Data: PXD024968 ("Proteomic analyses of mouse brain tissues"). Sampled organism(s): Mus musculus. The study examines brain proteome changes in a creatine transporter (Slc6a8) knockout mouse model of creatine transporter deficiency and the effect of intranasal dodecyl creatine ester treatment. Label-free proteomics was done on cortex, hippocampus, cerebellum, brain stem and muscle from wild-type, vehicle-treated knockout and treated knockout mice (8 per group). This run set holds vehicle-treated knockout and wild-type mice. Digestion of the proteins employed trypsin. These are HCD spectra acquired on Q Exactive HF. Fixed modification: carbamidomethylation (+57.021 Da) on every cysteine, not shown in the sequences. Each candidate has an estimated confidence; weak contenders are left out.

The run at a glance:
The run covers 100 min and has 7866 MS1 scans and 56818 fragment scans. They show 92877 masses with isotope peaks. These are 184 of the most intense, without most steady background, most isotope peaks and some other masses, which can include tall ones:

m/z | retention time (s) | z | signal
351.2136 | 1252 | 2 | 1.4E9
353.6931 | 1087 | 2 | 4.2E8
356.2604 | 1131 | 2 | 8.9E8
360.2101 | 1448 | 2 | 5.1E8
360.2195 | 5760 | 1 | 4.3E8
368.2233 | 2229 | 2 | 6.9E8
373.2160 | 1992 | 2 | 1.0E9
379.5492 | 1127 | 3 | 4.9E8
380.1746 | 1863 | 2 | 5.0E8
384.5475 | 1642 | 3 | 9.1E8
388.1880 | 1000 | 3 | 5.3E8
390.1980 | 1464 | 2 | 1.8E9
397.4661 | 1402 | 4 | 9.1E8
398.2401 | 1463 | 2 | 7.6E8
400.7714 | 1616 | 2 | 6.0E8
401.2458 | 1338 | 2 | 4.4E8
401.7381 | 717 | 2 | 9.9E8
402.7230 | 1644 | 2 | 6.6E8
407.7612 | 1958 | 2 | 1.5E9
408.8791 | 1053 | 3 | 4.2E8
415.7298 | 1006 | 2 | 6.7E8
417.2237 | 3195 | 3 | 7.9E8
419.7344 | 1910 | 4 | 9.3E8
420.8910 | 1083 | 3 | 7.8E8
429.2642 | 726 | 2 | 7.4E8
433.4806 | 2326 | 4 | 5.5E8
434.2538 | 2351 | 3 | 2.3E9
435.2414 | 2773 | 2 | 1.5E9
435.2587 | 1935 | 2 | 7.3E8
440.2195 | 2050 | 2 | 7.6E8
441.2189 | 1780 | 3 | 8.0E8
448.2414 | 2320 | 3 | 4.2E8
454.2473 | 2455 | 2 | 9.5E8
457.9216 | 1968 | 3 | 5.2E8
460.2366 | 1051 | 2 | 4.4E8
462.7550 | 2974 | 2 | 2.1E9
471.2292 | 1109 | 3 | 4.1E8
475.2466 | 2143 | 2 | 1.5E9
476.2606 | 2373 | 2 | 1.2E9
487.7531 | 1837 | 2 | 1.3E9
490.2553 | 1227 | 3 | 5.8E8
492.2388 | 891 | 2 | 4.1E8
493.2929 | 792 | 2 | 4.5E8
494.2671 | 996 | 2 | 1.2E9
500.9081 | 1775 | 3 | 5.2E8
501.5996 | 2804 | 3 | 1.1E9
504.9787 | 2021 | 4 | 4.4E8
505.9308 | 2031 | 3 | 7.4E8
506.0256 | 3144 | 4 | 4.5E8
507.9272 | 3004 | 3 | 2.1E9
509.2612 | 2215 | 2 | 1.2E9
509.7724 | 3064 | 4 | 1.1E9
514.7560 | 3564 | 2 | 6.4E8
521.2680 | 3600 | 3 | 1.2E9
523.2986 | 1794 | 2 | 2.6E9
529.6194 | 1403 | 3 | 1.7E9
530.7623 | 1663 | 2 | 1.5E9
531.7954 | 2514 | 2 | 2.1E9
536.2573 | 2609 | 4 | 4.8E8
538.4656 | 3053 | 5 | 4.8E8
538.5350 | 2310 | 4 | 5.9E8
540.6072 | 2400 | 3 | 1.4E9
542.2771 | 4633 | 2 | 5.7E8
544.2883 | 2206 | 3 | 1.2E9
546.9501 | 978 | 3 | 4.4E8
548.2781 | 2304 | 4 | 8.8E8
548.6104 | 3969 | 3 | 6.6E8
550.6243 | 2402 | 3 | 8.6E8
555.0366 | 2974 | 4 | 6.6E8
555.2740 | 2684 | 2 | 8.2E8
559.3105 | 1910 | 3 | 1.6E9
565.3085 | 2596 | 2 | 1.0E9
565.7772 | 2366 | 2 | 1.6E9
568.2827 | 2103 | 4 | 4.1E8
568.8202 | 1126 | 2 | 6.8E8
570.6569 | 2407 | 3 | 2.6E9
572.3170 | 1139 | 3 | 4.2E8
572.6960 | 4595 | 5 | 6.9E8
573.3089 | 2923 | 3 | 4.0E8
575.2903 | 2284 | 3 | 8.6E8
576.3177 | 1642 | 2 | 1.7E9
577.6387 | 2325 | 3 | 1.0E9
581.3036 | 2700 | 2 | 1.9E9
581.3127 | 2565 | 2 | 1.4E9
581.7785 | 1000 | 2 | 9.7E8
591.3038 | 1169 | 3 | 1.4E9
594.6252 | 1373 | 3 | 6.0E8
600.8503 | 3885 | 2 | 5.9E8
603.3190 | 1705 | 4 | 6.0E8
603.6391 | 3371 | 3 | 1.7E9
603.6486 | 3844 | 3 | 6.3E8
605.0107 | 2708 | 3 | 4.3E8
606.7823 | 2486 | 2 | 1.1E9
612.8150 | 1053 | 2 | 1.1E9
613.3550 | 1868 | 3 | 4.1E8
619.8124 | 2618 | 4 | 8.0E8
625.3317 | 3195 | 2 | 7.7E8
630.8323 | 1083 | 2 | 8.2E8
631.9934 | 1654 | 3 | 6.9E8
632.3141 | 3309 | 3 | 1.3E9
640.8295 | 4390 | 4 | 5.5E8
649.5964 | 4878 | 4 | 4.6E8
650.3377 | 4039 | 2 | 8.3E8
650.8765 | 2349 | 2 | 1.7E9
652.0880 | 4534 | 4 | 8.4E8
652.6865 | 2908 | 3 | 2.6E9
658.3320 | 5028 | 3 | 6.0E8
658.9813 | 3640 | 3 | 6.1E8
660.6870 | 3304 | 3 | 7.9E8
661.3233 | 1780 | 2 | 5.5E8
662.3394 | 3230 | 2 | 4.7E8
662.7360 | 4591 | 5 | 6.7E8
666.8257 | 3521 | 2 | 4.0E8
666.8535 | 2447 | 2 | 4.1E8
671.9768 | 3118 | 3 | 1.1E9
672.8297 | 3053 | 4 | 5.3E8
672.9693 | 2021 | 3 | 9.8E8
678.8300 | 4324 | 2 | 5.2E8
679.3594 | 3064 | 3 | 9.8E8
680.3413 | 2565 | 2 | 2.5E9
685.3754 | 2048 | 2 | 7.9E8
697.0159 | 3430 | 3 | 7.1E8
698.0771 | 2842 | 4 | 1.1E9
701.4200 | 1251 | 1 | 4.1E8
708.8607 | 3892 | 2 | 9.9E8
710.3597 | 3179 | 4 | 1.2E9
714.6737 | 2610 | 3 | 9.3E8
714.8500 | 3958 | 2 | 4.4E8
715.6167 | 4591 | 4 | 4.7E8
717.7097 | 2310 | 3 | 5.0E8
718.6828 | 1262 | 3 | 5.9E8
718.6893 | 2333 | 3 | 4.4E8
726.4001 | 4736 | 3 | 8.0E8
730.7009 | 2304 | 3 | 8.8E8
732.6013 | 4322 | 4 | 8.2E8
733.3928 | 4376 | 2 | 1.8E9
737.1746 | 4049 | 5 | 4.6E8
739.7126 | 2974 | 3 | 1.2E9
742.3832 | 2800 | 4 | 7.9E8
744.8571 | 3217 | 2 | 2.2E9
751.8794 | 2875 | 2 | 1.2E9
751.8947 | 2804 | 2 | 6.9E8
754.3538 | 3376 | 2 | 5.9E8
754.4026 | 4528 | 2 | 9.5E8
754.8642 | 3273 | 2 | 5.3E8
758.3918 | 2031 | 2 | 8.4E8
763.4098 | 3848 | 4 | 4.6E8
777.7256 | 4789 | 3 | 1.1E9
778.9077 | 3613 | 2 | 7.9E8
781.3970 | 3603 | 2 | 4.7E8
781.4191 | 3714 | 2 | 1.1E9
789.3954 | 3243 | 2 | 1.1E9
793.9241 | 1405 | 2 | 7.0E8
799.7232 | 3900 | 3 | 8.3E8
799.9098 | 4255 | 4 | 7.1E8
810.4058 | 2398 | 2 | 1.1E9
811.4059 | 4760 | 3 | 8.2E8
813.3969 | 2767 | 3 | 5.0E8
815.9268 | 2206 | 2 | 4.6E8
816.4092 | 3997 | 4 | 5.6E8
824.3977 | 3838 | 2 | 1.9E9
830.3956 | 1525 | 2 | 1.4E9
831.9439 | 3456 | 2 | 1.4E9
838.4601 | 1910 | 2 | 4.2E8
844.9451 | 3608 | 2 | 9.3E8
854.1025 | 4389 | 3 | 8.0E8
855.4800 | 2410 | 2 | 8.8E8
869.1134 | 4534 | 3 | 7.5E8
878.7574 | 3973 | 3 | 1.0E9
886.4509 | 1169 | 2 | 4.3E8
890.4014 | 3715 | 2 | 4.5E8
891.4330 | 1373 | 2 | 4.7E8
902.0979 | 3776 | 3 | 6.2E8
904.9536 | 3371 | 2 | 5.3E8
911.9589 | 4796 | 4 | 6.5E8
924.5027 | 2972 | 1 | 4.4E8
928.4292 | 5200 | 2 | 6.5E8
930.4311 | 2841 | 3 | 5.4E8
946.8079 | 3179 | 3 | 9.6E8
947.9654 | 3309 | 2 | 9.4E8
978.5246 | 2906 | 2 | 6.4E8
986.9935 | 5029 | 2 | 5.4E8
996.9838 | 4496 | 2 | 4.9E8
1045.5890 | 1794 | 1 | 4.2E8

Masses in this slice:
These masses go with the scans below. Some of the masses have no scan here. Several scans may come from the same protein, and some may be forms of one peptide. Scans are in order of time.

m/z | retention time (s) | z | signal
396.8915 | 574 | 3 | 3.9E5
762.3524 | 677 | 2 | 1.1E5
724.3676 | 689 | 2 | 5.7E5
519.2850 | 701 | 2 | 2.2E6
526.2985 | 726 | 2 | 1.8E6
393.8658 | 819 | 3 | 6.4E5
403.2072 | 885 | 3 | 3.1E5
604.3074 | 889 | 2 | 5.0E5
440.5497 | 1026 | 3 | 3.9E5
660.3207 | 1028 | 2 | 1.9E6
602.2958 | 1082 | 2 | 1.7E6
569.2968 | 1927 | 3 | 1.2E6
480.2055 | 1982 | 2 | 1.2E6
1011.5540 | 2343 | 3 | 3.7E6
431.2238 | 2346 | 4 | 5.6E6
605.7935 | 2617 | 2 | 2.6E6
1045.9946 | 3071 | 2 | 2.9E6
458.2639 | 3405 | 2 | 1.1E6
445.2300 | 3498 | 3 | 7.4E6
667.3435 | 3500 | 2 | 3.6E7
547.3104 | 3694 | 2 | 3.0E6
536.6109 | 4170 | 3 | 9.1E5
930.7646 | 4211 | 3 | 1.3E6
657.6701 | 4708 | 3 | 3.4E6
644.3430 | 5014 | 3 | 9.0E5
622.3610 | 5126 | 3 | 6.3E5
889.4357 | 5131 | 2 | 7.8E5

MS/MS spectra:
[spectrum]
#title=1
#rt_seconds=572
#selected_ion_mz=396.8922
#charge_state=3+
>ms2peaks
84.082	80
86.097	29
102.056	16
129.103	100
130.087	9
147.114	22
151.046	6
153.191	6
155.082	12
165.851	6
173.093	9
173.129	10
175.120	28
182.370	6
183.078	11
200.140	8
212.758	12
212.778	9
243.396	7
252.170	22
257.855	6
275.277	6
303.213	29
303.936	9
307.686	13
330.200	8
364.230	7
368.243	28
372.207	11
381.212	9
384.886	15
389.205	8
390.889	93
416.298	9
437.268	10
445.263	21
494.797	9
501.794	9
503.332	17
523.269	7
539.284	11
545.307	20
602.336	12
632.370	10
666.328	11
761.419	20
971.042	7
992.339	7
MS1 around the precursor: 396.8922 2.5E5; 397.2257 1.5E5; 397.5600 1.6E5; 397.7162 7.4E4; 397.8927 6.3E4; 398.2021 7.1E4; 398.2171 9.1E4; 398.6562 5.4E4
Call: EAVKEESIKR (0.99)
Protein: Dynamin-like GTPase OPA1, mitochondrial (Opa1, P58281)
Assigned peaks: imm. K-NH3 (84.08), imm. L/I (86.10), a(1) (102.06), a(2) (173.09), y(1) (175.12), b(2)-H2O (183.08), y(3)-NH3++ (200.14), y(4)++ (252.17), y(2) (303.21), y(5)-H2O++ (307.69), y(8)+++ (330.20), y(6)-H2O++ (372.21), y(6)++ (381.21), precursor-H2O+++ (390.89), y(3) (416.30), y(7)++ (445.26), y(8)++ (494.80), y(4) (503.33), b(5)-H2O (539.28), y(5) (632.37), y(6) (761.42)

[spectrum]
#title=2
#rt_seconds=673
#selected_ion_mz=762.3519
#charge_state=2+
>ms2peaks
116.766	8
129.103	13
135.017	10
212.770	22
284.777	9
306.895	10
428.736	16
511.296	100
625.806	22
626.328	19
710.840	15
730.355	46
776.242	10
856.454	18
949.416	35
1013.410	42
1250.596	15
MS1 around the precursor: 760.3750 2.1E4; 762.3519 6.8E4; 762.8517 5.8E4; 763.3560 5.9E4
Call: M[Oxidation]LHDNRDDPAAPR (0.60)
Protein: PDZ and LIM domain protein 3 (Pdlim3, A0A1B0GSX6), if the peptide is right
Assigned peaks: y(5) (511.30), y(6) (626.33), precursor-CH4SO++ (730.36), b(8)-CH4SO (949.42), b(8) (1013.41)

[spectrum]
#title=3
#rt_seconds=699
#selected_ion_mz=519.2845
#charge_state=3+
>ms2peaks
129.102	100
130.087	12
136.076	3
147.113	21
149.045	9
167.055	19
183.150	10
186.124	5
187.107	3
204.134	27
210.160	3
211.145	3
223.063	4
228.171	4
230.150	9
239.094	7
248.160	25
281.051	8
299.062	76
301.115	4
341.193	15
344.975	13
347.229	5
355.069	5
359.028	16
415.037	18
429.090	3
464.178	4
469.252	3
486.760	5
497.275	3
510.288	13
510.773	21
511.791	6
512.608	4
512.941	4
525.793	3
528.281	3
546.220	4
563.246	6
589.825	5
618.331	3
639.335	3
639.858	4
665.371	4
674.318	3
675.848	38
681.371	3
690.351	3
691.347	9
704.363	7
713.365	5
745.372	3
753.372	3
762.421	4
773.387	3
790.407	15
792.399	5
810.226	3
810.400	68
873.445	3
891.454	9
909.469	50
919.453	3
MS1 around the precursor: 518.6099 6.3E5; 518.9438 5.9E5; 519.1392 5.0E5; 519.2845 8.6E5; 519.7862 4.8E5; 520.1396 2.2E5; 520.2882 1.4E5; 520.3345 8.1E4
Call: no reliable match

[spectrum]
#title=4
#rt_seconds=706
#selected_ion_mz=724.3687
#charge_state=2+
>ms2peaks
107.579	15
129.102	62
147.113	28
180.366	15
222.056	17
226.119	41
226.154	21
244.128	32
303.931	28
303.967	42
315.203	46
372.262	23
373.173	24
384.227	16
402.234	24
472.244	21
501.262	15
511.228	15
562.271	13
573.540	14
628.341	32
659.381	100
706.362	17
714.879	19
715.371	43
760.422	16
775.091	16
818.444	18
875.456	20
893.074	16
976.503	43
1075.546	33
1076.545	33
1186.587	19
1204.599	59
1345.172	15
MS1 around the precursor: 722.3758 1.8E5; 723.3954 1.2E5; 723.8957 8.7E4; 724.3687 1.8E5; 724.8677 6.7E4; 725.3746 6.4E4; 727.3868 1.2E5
Call: DKEVTDDVSSPKK (0.99)
Protein: Triadin (Trdn, E9Q9K5)
Assigned peaks: y(1)-H2O (129.10), y(1) (147.11), b(2)-H2O (226.12), b(2) (244.13), y(3) (372.26), b(3) (373.17), b(4) (472.24), precursor-H2O++ (715.37), y(7) (760.42), y(8) (875.46), y(9) (976.50), y(10) (1075.55), y(10) isotope (1076.55), y(11)-H2O (1186.59), y(11) (1204.60)

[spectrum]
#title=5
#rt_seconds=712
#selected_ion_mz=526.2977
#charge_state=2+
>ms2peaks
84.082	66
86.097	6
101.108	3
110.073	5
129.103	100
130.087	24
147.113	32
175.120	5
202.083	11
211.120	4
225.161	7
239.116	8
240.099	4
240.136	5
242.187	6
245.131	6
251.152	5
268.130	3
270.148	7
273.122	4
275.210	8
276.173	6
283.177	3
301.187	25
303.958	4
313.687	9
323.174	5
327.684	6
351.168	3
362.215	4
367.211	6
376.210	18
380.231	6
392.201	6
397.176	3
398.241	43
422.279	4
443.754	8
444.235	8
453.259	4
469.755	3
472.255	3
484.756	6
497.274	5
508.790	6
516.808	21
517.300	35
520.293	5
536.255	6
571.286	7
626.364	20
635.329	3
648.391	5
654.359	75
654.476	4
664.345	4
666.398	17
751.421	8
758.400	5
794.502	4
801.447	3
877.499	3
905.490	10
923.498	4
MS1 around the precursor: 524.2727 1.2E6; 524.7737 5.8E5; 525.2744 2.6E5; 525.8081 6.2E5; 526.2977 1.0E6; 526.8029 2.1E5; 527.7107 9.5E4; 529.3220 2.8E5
Call: KVREIQEK + a sodium ion in place of a proton (+21.982 Da) (site open) (0.70); else ASERPLPPGK (0.05)
Protein: Dynamin-like GTPase OPA1, mitochondrial (Opa1, P58281), if the peptide is right
Assigned peaks under the best match: imm. K-NH3 (84.08), imm. L/I (86.10), a(1) (101.11), y(1)-H2O (129.10), y(1)-NH3 (130.09), y(1) (147.11), b(7)-H2O++ (444.24), y(4) (517.30), b(5) (648.39), b(7) (905.49), y(7) (923.50)

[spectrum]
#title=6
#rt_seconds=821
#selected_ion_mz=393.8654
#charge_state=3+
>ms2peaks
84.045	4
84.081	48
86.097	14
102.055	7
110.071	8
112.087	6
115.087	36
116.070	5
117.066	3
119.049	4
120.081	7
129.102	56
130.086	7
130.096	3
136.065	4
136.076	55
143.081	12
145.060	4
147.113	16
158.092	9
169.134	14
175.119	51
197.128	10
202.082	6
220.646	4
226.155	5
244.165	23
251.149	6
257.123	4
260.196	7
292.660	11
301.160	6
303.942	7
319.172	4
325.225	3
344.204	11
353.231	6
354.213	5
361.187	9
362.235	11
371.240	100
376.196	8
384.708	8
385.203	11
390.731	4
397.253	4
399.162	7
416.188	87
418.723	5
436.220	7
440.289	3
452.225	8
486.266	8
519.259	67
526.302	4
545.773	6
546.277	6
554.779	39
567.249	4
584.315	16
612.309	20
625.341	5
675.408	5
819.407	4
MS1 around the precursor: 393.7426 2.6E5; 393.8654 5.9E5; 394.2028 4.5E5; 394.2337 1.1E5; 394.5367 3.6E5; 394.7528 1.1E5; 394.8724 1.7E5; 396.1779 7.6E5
Call: AASNLRDNYR (0.85)
Protein: Protein disulfide-isomerase A3 (Pdia3, P27773)
Assigned peaks: imm. L/I (86.10), imm. R-NH3 (112.09), a(2) (115.09), imm. Y (136.08), b(2) (143.08), y(1)-NH3 (158.09), y(1) (175.12), y(6)++ (418.72), y(3) (452.23), y(8)++ (519.26), y(9)-H2O++ (545.77), y(9)-H2O++ isotope (546.28), y(9)++ (554.78), y(4) (567.25), y(6)-NH3 (819.41)

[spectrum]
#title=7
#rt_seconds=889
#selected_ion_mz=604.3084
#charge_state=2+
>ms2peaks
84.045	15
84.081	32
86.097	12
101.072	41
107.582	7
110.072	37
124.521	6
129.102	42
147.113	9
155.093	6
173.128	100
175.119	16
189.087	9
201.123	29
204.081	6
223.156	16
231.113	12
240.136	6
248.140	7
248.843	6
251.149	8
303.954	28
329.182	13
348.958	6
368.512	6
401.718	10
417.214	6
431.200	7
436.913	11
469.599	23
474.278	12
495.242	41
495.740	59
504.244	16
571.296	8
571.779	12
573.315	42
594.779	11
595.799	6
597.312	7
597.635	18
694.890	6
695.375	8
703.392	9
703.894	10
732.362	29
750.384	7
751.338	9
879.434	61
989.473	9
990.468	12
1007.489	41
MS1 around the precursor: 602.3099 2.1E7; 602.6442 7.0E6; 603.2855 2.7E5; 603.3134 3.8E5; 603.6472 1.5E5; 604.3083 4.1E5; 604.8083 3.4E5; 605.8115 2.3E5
Call: TVQFEENGRK (0.99)
Protein: T-complex protein 1 subunit gamma (Cct3, P80318)
Assigned peaks: imm. E-H2O (84.05), imm. K-NH3 (84.08), imm. Q (101.07), y(1)-H2O (129.10), y(1) (147.11), a(2) (173.13), b(2) (201.12), b(3) (329.18), y(4) (474.28), y(8)-H2O++ (495.24), y(8)-NH3++ (495.74), y(8)++ (504.24), precursor-NH3++ (595.80), y(6) (732.36), y(7) (879.43), y(8)-H2O (989.47), y(8)-NH3 (990.47), y(8) (1007.49)

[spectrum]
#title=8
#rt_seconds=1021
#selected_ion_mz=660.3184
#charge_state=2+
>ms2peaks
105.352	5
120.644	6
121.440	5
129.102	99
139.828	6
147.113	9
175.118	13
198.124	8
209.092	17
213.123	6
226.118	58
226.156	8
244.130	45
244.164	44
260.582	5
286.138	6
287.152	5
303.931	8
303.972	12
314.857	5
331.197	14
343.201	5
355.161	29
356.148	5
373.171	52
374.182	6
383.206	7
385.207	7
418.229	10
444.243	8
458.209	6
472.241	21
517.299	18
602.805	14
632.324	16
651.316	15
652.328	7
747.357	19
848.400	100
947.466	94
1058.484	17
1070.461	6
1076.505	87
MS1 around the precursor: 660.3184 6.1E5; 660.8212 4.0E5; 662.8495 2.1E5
Relative to scan 4, the neutral mass is about 128.10 Da lighter. Recurring here: scan 4's b(2), b(3), b(4) and y(1). Moved by the same mass: scan 4's y(3) to 244.16 (y(2) here), y(7) to 632.32 (y(6) here), y(8) to 747.36 (y(7) here), y(9) to 848.40 (y(8) here), y(10) to 947.47 (y(9) here).
Call: DKEVTDDVSSPK (0.99)
Protein: Triadin (Trdn, E9Q9K5)
Assigned peaks: y(1)-H2O (129.10), y(1) (147.11), b(2)-H2O (226.12), y(2)-H2O (226.16), b(2) (244.13), y(2) (244.16), y(3) (331.20), b(3)-H2O (355.16), b(3)-NH3 (356.15), b(3) (373.17), y(7)++ (374.18), y(4) (418.23), a(4) (444.24), b(4) (472.24), y(5) (517.30), y(11)++ (602.81), y(6) (632.32), precursor-H2O++ (651.32), y(7) (747.36), y(8) (848.40), y(9) (947.47), y(10) (1076.51)

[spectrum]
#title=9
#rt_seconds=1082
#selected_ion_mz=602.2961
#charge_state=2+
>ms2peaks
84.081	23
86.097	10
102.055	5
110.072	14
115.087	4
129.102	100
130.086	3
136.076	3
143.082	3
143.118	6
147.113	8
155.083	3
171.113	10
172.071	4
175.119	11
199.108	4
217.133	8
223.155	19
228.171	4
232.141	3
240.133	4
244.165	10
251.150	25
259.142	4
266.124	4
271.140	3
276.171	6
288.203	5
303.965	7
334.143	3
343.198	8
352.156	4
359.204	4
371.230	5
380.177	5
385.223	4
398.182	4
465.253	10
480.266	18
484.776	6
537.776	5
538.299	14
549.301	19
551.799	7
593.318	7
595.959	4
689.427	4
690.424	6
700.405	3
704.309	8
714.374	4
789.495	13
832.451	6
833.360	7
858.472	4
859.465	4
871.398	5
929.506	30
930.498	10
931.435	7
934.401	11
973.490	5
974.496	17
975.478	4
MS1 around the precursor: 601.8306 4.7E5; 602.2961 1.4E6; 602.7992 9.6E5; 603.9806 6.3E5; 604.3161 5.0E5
Call: VAVTEGCQPSR (0.90)
Protein: Filamin-B (Flnb, Q80X90)
Assigned peaks: imm. E (102.06), a(2) (143.12), b(2) (171.11), y(1) (175.12), y(3) (359.20), b(4) (371.23), y(6) (704.31), y(7) (833.36), y(8) (934.40)

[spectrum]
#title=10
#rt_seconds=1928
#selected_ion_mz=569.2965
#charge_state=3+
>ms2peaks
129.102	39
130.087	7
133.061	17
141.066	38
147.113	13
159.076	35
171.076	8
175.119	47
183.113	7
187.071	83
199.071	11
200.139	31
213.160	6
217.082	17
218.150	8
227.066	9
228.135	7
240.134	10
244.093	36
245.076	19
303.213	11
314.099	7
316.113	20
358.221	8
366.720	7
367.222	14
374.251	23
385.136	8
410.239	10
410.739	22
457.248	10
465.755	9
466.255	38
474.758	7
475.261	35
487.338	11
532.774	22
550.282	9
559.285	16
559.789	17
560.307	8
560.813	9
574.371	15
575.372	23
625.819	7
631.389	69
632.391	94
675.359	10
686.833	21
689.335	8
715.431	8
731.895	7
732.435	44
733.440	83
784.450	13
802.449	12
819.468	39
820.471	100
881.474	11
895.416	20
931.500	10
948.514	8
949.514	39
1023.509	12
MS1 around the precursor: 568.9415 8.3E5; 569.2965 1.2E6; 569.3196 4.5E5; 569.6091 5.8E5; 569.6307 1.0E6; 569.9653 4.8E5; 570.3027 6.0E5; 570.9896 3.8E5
Call: DQIVVQKGDEAGGYVK (0.90)
Protein: SH3 and cysteine-rich domain-containing protein 3 (Stac3, Q8BZ71)
Assigned peaks: y(1)-H2O (129.10), y(1)-NH3 (130.09), y(1) (147.11), b(2)-NH3 (227.07), b(2) (244.09), y(12)++ (625.82), y(13)++ (675.36), y(14)++ (731.90), y(9) (895.42), y(10) (1023.51)

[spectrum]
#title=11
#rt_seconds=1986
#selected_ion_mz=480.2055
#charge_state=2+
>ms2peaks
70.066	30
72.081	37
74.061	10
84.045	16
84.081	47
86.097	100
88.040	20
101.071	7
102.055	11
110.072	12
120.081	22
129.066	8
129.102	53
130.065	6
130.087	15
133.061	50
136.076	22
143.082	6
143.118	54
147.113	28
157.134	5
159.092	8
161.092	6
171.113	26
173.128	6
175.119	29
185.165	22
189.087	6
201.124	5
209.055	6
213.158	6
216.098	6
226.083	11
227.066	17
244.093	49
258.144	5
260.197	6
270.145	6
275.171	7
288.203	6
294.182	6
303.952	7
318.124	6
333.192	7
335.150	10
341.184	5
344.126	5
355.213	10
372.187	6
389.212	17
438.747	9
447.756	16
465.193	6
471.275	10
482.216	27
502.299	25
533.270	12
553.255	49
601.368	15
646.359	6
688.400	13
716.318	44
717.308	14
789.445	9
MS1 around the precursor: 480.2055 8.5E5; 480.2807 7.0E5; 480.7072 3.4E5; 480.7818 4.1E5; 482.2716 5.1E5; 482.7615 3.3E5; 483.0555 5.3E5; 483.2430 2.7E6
Call: DQYAFCR (0.99)
Protein: Triadin (Trdn, E9Q9K5)
Assigned peaks: imm. Q-NH3 (84.05), a(1) (88.04), imm. Q (101.07), imm. F (120.08), imm. Y (136.08), y(1) (175.12), a(2) (216.10), b(2)-H2O (226.08), b(2)-NH3 (227.07), b(2) (244.09), y(2)-NH3 (318.12), y(2) (335.15), y(3)-NH3 (465.19), y(3) (482.22), y(4) (553.26), y(5) (716.32)
Probably mixed in: GLTSVINQK/2 at m/z 480.28, with y(1) (147.11), b(2) (171.11), y(2) (275.17), y(3) (389.21), y(4) (502.30), y(5) (601.37), y(6) (688.40), y(7) (789.45)

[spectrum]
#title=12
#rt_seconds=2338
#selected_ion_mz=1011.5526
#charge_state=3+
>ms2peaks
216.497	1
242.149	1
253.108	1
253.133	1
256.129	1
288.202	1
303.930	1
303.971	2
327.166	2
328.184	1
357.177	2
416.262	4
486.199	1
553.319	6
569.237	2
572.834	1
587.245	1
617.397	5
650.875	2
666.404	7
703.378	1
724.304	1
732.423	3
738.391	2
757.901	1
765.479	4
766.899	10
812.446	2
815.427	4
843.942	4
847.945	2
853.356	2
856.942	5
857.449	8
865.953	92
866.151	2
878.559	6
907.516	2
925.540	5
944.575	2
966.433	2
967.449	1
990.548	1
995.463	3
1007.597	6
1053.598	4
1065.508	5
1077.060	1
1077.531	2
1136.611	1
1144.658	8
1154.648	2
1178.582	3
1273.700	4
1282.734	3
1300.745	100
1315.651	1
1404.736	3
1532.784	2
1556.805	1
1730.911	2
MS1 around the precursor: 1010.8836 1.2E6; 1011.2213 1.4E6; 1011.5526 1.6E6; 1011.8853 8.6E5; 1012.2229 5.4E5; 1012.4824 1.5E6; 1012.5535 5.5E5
Call: not identified

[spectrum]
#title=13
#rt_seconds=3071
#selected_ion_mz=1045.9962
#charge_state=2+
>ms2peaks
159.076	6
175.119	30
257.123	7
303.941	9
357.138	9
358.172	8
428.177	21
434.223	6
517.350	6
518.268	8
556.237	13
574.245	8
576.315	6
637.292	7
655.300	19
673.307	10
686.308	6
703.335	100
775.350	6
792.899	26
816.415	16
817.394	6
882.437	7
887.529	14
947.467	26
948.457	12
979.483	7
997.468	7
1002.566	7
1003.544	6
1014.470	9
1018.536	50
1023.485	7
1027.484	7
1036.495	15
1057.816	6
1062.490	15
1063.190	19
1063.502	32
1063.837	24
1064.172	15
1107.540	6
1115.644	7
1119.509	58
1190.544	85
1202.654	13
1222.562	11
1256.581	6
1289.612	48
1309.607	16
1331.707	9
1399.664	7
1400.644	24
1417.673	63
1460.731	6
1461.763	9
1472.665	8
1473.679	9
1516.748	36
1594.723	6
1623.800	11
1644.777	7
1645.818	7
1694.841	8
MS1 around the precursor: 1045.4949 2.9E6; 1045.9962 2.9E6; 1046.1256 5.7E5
Call: AYSSPLYSDQQYAVSAANR (0.85)
Protein: SH3 and cysteine-rich domain-containing protein 3 (Stac3, Q8BZ71)
Assigned peaks: y(1) (175.12), y(5) (518.27), y(12)++ (655.30), y(9) (979.48), y(10) (1107.54), y(11) (1222.56), y(12) (1309.61), y(13) (1472.67), y(13) isotope (1473.68)

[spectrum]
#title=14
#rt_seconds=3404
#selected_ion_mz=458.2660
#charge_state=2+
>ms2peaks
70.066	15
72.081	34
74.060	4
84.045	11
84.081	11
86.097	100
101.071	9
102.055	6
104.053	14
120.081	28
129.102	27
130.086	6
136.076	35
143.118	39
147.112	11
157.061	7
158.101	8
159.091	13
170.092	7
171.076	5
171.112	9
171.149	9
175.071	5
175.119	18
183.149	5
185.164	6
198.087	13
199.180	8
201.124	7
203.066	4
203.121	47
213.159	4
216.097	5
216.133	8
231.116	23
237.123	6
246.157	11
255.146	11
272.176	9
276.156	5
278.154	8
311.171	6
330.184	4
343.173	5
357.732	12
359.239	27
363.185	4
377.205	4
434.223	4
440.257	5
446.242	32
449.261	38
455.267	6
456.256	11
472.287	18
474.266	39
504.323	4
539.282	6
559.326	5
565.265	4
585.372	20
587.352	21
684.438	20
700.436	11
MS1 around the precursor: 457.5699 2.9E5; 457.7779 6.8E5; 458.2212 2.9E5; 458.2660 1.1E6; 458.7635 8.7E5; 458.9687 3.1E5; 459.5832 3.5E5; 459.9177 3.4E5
Call: QSLLDLAR (0.99)
Protein: Branched-chain-amino-acid aminotransferase, mitochondrial (Bcat2, O35855)
Assigned peaks: imm. Q-NH3 (84.05), imm. L/I (86.10), a(1) (101.07), y(1) (175.12), b(2)-H2O (198.09), b(2) (216.10), y(2) (246.16), b(3)-H2O (311.17), y(3) (359.24), precursor-H2O++ (449.26), y(4)-H2O (456.26), y(4) (474.27), b(5)-H2O (539.28), y(5) (587.35), y(6) (700.44)
Probably mixed in: MVVLSLPR/2 at m/z 457.78, with b(2) (231.12), b(3) (330.18), y(4) (472.29), y(5) (585.37), y(6) (684.44)

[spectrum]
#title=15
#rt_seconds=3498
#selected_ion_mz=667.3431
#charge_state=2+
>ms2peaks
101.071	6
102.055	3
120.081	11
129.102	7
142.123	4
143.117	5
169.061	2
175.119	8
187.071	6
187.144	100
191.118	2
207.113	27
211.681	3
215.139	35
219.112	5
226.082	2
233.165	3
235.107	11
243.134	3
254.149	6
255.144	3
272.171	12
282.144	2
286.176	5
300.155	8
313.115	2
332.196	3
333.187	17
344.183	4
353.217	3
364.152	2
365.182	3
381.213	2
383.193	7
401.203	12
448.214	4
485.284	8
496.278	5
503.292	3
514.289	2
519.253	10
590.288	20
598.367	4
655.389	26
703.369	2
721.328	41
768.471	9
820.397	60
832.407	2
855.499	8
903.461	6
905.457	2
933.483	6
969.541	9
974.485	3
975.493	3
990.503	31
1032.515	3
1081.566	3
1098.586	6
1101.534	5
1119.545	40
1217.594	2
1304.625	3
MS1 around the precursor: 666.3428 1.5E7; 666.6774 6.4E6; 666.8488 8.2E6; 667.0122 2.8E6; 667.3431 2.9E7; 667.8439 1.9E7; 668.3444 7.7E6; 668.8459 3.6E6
Call: TIEGIVMAADSAR (0.99)
Protein: Sarcalumenin (Srl, Q7TQ48)
Assigned peaks: imm. E (102.06), internal-EG-H2O (169.06), y(1) (175.12), internal-EG (187.07), a(2) (187.14), b(2) (215.14), internal-IE (243.13), internal-IEG-H2O (282.14), internal-IEG (300.16), y(3) (333.19), b(3) (344.18), b(4)-H2O (383.19), b(4) (401.20), y(4) (448.21), b(5)-H2O (496.28), b(5) (514.29), y(5) (519.25), y(6) (590.29), y(7) (721.33), y(8) (820.40), y(9) (933.48), y(10) (990.50), y(11)-H2O (1101.53), y(11) (1119.55)

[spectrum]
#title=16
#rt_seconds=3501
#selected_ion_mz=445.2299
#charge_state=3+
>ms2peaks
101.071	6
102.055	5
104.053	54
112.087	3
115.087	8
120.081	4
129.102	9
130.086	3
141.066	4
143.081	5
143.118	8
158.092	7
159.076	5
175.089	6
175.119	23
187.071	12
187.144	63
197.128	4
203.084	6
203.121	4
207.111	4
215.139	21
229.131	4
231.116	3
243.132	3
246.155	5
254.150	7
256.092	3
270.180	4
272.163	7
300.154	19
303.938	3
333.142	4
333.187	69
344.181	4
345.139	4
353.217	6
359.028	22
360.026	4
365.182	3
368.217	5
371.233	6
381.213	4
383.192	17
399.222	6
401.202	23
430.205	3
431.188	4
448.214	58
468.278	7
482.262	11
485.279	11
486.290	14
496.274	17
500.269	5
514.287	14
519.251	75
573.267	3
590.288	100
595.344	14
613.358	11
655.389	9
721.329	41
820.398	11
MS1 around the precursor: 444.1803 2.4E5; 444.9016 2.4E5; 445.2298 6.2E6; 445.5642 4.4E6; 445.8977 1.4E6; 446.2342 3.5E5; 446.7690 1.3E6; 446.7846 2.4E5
The same neutral mass as scan 15, in a different charge state and at about the same time. The peaks in common include scan 15's b(5), y(1), y(3), y(4), y(5), y(6), y(7) and y(8).
Call: TIEGIVMAADSAR (0.99)
Protein: Sarcalumenin (Srl, Q7TQ48)
Assigned peaks: imm. E (102.06), imm. M (104.05), imm. R-NH3 (112.09), internal-AA-CO (115.09), internal-SA-H2O (141.07), internal-AA (143.08), y(1)-NH3 (158.09), internal-SA (159.08), internal-MA-CO (175.09), y(1) (175.12), internal-EG (187.07), a(2) (187.14), b(2)-H2O (197.13), internal-MA (203.08), internal-VM-CO (203.12), b(2) (215.14), y(2)-NH3 (229.13), internal-VM (231.12), internal-IE (243.13), y(2) (246.16), internal-GIV (270.18), internal-IEG (300.15), y(3) (333.19), b(3) (344.18), internal-AADS (345.14), b(4)-H2O (383.19), internal-EGIV (399.22), b(4) (401.20), y(4)-H2O (430.21), y(4)-NH3 (431.19), y(4) (448.21), a(5) (486.29), b(5)-H2O (496.27), b(5) (514.29), y(5) (519.25), y(6)-NH3 (573.27), y(6) (590.29), b(6)-H2O (595.34), b(6) (613.36), y(7) (721.33), y(8) (820.40)

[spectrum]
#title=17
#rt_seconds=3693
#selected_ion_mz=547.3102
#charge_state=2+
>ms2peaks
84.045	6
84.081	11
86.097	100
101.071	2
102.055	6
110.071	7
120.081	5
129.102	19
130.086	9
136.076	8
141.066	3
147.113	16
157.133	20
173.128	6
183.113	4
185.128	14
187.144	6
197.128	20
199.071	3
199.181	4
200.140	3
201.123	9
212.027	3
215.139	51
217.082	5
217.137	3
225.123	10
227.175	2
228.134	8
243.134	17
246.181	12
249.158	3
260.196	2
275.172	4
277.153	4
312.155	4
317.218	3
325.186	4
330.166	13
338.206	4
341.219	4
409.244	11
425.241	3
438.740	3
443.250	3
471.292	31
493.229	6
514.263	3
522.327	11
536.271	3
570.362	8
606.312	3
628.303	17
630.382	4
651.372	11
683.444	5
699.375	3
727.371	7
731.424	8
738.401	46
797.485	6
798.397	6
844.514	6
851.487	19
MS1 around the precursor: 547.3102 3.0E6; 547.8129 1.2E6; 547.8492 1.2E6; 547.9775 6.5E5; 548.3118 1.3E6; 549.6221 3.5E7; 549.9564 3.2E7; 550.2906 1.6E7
Call: ELLSELYVK (0.99)
Protein: Phosphorylase b kinase regulatory subunit alpha, skeletal muscle isoform (Phka1, P18826)
Assigned peaks: imm. E-H2O (84.05), imm. K-NH3 (84.08), imm. L/I (86.10), a(1) (102.06), y(1)-H2O (129.10), y(1)-NH3 (130.09), imm. Y (136.08), y(1) (147.11), internal-LS-CO (173.13), internal-LS-H2O (183.11), internal-SE-H2O (199.07), internal-LL-CO (199.18), internal-LS (201.12), a(2) (215.14), internal-SE (217.08), b(2)-H2O (225.12), internal-LL (227.18), b(2) (243.13), y(2) (246.18), internal-LY-CO (249.16), internal-LY (277.15), internal-LSE-H2O (312.16), internal-LSE (330.17), b(3)-H2O (338.21), y(3) (409.24), b(4)-H2O (425.24), b(4) (443.25), internal-SELY (493.23), y(4) (522.33), y(5) (651.37), y(6) (738.40), y(7) (851.49)
Probably mixed in: REVENVAITALEGLK/3 at m/z 547.98, with y(2) (260.20), y(3) (317.22), b(4) (514.26), b(5) (628.30), y(6) (630.38), b(6) (727.37), y(7) (731.42), y(8) (844.51)

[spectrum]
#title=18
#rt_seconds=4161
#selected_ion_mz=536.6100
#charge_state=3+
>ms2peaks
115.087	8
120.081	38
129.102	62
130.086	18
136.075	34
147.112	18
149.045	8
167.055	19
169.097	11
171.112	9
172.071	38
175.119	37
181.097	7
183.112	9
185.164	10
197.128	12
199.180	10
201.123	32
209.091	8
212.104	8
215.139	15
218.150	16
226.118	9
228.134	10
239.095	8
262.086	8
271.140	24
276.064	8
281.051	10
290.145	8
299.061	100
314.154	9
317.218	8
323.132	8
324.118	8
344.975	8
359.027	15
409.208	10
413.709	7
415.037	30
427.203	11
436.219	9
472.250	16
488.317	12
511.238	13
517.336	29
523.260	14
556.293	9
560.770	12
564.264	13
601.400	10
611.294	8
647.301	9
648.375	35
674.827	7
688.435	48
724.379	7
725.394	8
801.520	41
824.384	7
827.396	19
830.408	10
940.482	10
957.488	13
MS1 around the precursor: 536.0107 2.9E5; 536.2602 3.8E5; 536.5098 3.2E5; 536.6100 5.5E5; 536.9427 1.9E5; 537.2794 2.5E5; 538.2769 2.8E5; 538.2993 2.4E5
Call: AAVQTTCDLMSLVAK (0.90)
Protein: Phosphorylase b kinase regulatory subunit alpha, skeletal muscle isoform (Phka1, P18826)
Assigned peaks: a(2) (115.09), y(1)-H2O (129.10), y(1)-NH3 (130.09), y(1) (147.11), y(2)-NH3 (201.12), y(2) (218.15), y(3) (317.22), y(5) (517.34), y(10)-NH3++ (560.77), y(11)-NH3++ (611.29), y(6) (648.38), y(12)-H2O++ (674.83)

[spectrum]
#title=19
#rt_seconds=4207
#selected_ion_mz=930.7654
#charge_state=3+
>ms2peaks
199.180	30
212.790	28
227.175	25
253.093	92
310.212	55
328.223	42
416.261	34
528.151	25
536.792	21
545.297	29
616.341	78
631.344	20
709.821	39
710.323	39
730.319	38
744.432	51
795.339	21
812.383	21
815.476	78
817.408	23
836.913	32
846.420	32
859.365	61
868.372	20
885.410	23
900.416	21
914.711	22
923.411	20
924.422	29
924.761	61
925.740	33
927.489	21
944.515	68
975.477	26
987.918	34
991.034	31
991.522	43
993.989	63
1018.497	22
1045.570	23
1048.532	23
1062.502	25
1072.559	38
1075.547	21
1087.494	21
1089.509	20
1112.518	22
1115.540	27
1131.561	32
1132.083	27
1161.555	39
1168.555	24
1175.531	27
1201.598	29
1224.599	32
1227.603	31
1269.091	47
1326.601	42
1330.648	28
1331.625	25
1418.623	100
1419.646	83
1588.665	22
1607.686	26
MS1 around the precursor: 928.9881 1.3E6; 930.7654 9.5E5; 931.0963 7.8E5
Call: unknown
Part of the spectrum fits: HDCDLLREQYEEEQEAKAELQR/3 at m/z 930.43, with b(2) (253.09), y(3) (416.26), b(4) (528.15), y(5) (616.34), y(6) (744.43), y(7) (815.48), y(8) (944.52), b(12) (1588.67)

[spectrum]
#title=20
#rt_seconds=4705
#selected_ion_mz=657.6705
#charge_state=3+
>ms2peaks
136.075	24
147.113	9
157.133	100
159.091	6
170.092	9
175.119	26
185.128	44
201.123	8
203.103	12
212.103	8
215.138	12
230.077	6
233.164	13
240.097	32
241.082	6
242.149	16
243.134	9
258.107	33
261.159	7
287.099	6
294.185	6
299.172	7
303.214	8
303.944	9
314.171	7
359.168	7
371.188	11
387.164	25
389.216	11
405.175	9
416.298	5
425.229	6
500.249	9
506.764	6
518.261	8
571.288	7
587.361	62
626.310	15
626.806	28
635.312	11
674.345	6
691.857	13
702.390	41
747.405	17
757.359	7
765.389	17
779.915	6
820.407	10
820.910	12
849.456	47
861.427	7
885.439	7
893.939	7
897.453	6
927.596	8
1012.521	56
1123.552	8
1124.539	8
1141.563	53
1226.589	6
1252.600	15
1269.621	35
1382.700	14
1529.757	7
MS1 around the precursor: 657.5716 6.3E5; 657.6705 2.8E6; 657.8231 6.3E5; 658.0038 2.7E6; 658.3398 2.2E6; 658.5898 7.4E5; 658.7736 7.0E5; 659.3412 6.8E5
Call: ALEQFLQEYFDGNLKR (0.99)
Protein: Protein disulfide-isomerase A3 (Pdia3, P27773)
Assigned peaks: imm. Y (136.08), a(2) (157.13), y(1) (175.12), b(2) (185.13), internal-LE-CO (215.14), internal-FL-CO (233.16), internal-EQ-H2O (240.10), internal-LQ (242.15), internal-LE (243.13), internal-EQ (258.11), internal-FL (261.16), internal-DGN (287.10), y(5)++ (294.19), y(2) (303.21), b(3) (314.17), internal-EQF-H2O (387.16), internal-QFL (389.22), internal-EQF (405.18), y(3) (416.30), y(7)++ (425.23), y(8)++ (506.76), internal-LEQF (518.26), y(9)++ (571.29), y(5) (587.36), y(10)-H2O++ (626.31), y(10)-NH3++ (626.81), y(10)++ (635.31), y(11)++ (691.86), b(6) (702.39), y(12)++ (765.39), y(13)-H2O++ (820.41), y(13)-NH3++ (820.91), y(7) (849.46), y(14)-NH3++ (885.44), y(14)++ (893.94), y(8) (1012.52), y(9)-H2O (1123.55), y(9)-NH3 (1124.54), y(9) (1141.56), b(10)-NH3 (1252.60), b(10) (1269.62), y(11) (1382.70), y(12) (1529.76)

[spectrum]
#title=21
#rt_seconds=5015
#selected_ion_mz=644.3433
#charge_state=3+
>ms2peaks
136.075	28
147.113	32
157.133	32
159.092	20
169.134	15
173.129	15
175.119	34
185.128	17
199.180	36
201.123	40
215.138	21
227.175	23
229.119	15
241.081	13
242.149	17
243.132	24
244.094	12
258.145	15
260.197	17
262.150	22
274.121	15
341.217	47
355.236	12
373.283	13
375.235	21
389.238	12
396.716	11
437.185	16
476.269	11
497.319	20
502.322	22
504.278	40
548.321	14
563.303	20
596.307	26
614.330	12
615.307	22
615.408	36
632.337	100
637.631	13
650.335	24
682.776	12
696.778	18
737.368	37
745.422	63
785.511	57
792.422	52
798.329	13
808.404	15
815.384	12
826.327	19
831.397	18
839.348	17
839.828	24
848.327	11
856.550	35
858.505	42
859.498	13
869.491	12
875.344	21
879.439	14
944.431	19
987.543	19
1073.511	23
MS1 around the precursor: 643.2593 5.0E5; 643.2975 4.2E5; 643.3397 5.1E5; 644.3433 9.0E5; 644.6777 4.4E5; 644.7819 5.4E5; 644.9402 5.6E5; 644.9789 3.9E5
Call: AIFQANADLELLQELSR (0.99)
Protein: Protein phosphatase 1 regulatory subunit 3A (Ppp1r3a, Q99MR9)
Assigned peaks: a(2) (157.13), y(1) (175.12), b(2) (185.13), y(2) (262.15), internal-LLQ (355.24), y(3) (375.24), y(4) (504.28), y(5)-H2O (614.33), y(5)-NH3 (615.31), y(5) (632.34), y(6) (745.42), b(8) (831.40), y(7) (858.51), y(8) (987.54)

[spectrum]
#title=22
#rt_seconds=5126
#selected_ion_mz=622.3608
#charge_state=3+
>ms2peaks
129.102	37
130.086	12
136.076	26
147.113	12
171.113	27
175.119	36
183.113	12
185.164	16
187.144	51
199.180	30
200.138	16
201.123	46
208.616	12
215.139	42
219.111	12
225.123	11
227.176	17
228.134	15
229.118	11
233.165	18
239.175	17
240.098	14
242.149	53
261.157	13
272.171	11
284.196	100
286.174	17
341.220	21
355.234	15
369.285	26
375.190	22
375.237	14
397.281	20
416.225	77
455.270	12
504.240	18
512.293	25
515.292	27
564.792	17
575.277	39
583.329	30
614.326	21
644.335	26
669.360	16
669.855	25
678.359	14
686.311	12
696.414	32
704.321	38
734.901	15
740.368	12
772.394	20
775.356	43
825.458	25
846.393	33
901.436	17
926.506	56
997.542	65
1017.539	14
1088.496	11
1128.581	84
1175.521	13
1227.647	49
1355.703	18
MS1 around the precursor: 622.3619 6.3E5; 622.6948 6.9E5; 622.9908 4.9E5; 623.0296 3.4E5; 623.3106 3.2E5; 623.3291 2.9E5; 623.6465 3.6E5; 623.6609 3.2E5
Call: IGLIIQVMATELAHSLR (0.99)
Protein: Phosphorylase b kinase regulatory subunit alpha, skeletal muscle isoform (Phka1, P18826)
Assigned peaks: b(2) (171.11), y(1) (175.12), internal-SL-H2O (183.11), internal-LI-CO (199.18), internal-QV-CO (200.14), internal-SL (201.12), internal-LI (227.18), internal-QV (228.13), internal-IQ (242.15), b(3) (284.20), internal-IQV (341.22), internal-IIQ (355.23), a(4) (369.29), y(3) (375.24), b(4) (397.28), y(4) (512.29), y(10)++ (564.79), y(5) (583.33), y(11)++ (614.33), y(12)++ (678.36), y(6) (696.41), y(13)++ (734.90), y(7) (825.46), y(8) (926.51), y(9) (997.54), y(10) (1128.58), y(11) (1227.65), y(12) (1355.70)
Probably mixed in: TSFIQYLLEQEVPGSR/3 at m/z 622.99, with y(4) (416.23), y(5) (515.29), y(6) (644.34), y(7) (772.39), y(8) (901.44)

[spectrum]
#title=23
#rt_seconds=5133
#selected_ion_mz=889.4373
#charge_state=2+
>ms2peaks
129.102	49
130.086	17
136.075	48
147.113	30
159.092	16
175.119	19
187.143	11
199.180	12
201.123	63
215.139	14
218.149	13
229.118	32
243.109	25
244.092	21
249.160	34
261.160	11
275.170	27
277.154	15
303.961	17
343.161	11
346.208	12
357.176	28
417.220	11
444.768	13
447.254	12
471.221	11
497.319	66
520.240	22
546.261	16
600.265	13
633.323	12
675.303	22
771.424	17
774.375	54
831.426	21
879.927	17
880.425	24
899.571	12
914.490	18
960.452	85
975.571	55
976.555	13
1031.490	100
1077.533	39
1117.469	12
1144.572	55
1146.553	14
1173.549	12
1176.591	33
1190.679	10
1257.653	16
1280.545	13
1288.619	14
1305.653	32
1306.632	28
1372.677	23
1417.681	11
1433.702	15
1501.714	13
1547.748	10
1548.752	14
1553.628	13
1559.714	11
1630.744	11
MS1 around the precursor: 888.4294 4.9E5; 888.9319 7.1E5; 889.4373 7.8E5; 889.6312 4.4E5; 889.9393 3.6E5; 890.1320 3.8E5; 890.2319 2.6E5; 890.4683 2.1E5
Call: not identified

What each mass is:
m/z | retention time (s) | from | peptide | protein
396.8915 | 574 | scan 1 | EAVKEESIKR | Opa1
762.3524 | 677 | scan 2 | M[Oxidation]LHDNRDDPAAPR (uncertain) | Pdlim3, if the peptide is right
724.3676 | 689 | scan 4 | DKEVTDDVSSPKK | Trdn
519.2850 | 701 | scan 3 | not assigned | -
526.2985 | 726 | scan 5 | KVREIQEK with a sodium ion in place of a proton (+21.982 Da); the site is not settled (uncertain) | Opa1, if the peptide is right
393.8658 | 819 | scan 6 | AASNLRDNYR | Pdia3
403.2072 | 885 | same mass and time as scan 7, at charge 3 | TVQFEENGRK | Cct3
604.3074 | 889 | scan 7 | TVQFEENGRK | Cct3
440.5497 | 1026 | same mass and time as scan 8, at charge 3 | DKEVTDDVSSPK | Trdn
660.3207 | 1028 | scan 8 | DKEVTDDVSSPK | Trdn
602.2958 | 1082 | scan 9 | VAVTEGCQPSR | Flnb
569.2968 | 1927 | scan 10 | DQIVVQKGDEAGGYVK | Stac3
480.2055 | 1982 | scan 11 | DQYAFCR | Trdn
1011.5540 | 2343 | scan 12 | not assigned | -
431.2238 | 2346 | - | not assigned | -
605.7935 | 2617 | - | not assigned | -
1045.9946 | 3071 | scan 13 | AYSSPLYSDQQYAVSAANR | Stac3
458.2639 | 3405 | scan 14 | QSLLDLAR | Bcat2
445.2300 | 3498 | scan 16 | TIEGIVMAADSAR | Srl
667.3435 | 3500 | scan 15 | TIEGIVMAADSAR | Srl
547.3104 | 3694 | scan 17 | ELLSELYVK | Phka1
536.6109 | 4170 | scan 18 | AAVQTTCDLMSLVAK | Phka1
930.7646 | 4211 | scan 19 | not assigned | -
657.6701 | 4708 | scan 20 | ALEQFLQEYFDGNLKR | Pdia3
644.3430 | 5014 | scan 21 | AIFQANADLELLQELSR | Ppp1r3a
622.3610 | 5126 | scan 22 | IGLIIQVMATELAHSLR | Phka1
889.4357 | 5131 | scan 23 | not assigned | -

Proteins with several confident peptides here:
- Scans 4, 8 and 11: 3 peptides of Triadin (Trdn, E9Q9K5). These scans cover residues 263-269 and 633-645 of its 693 residues.
- Scans 6 and 20: 2 peptides of Protein disulfide-isomerase A3 (Pdia3, P27773). These scans cover residues 174-183 and 348-363 of its 505 residues.
- Scans 10 and 13: 2 peptides of SH3 and cysteine-rich domain-containing protein 3 (Stac3, Q8BZ71). These scans cover residues 150-168 and 327-342 of its 360 residues.
- Scans 17, 18 and 22: 3 peptides of Phosphorylase b kinase regulatory subunit alpha, skeletal muscle isoform (Phka1, P18826). These scans cover residues 692-706, 809-817 and 921-937 of its 1241 residues.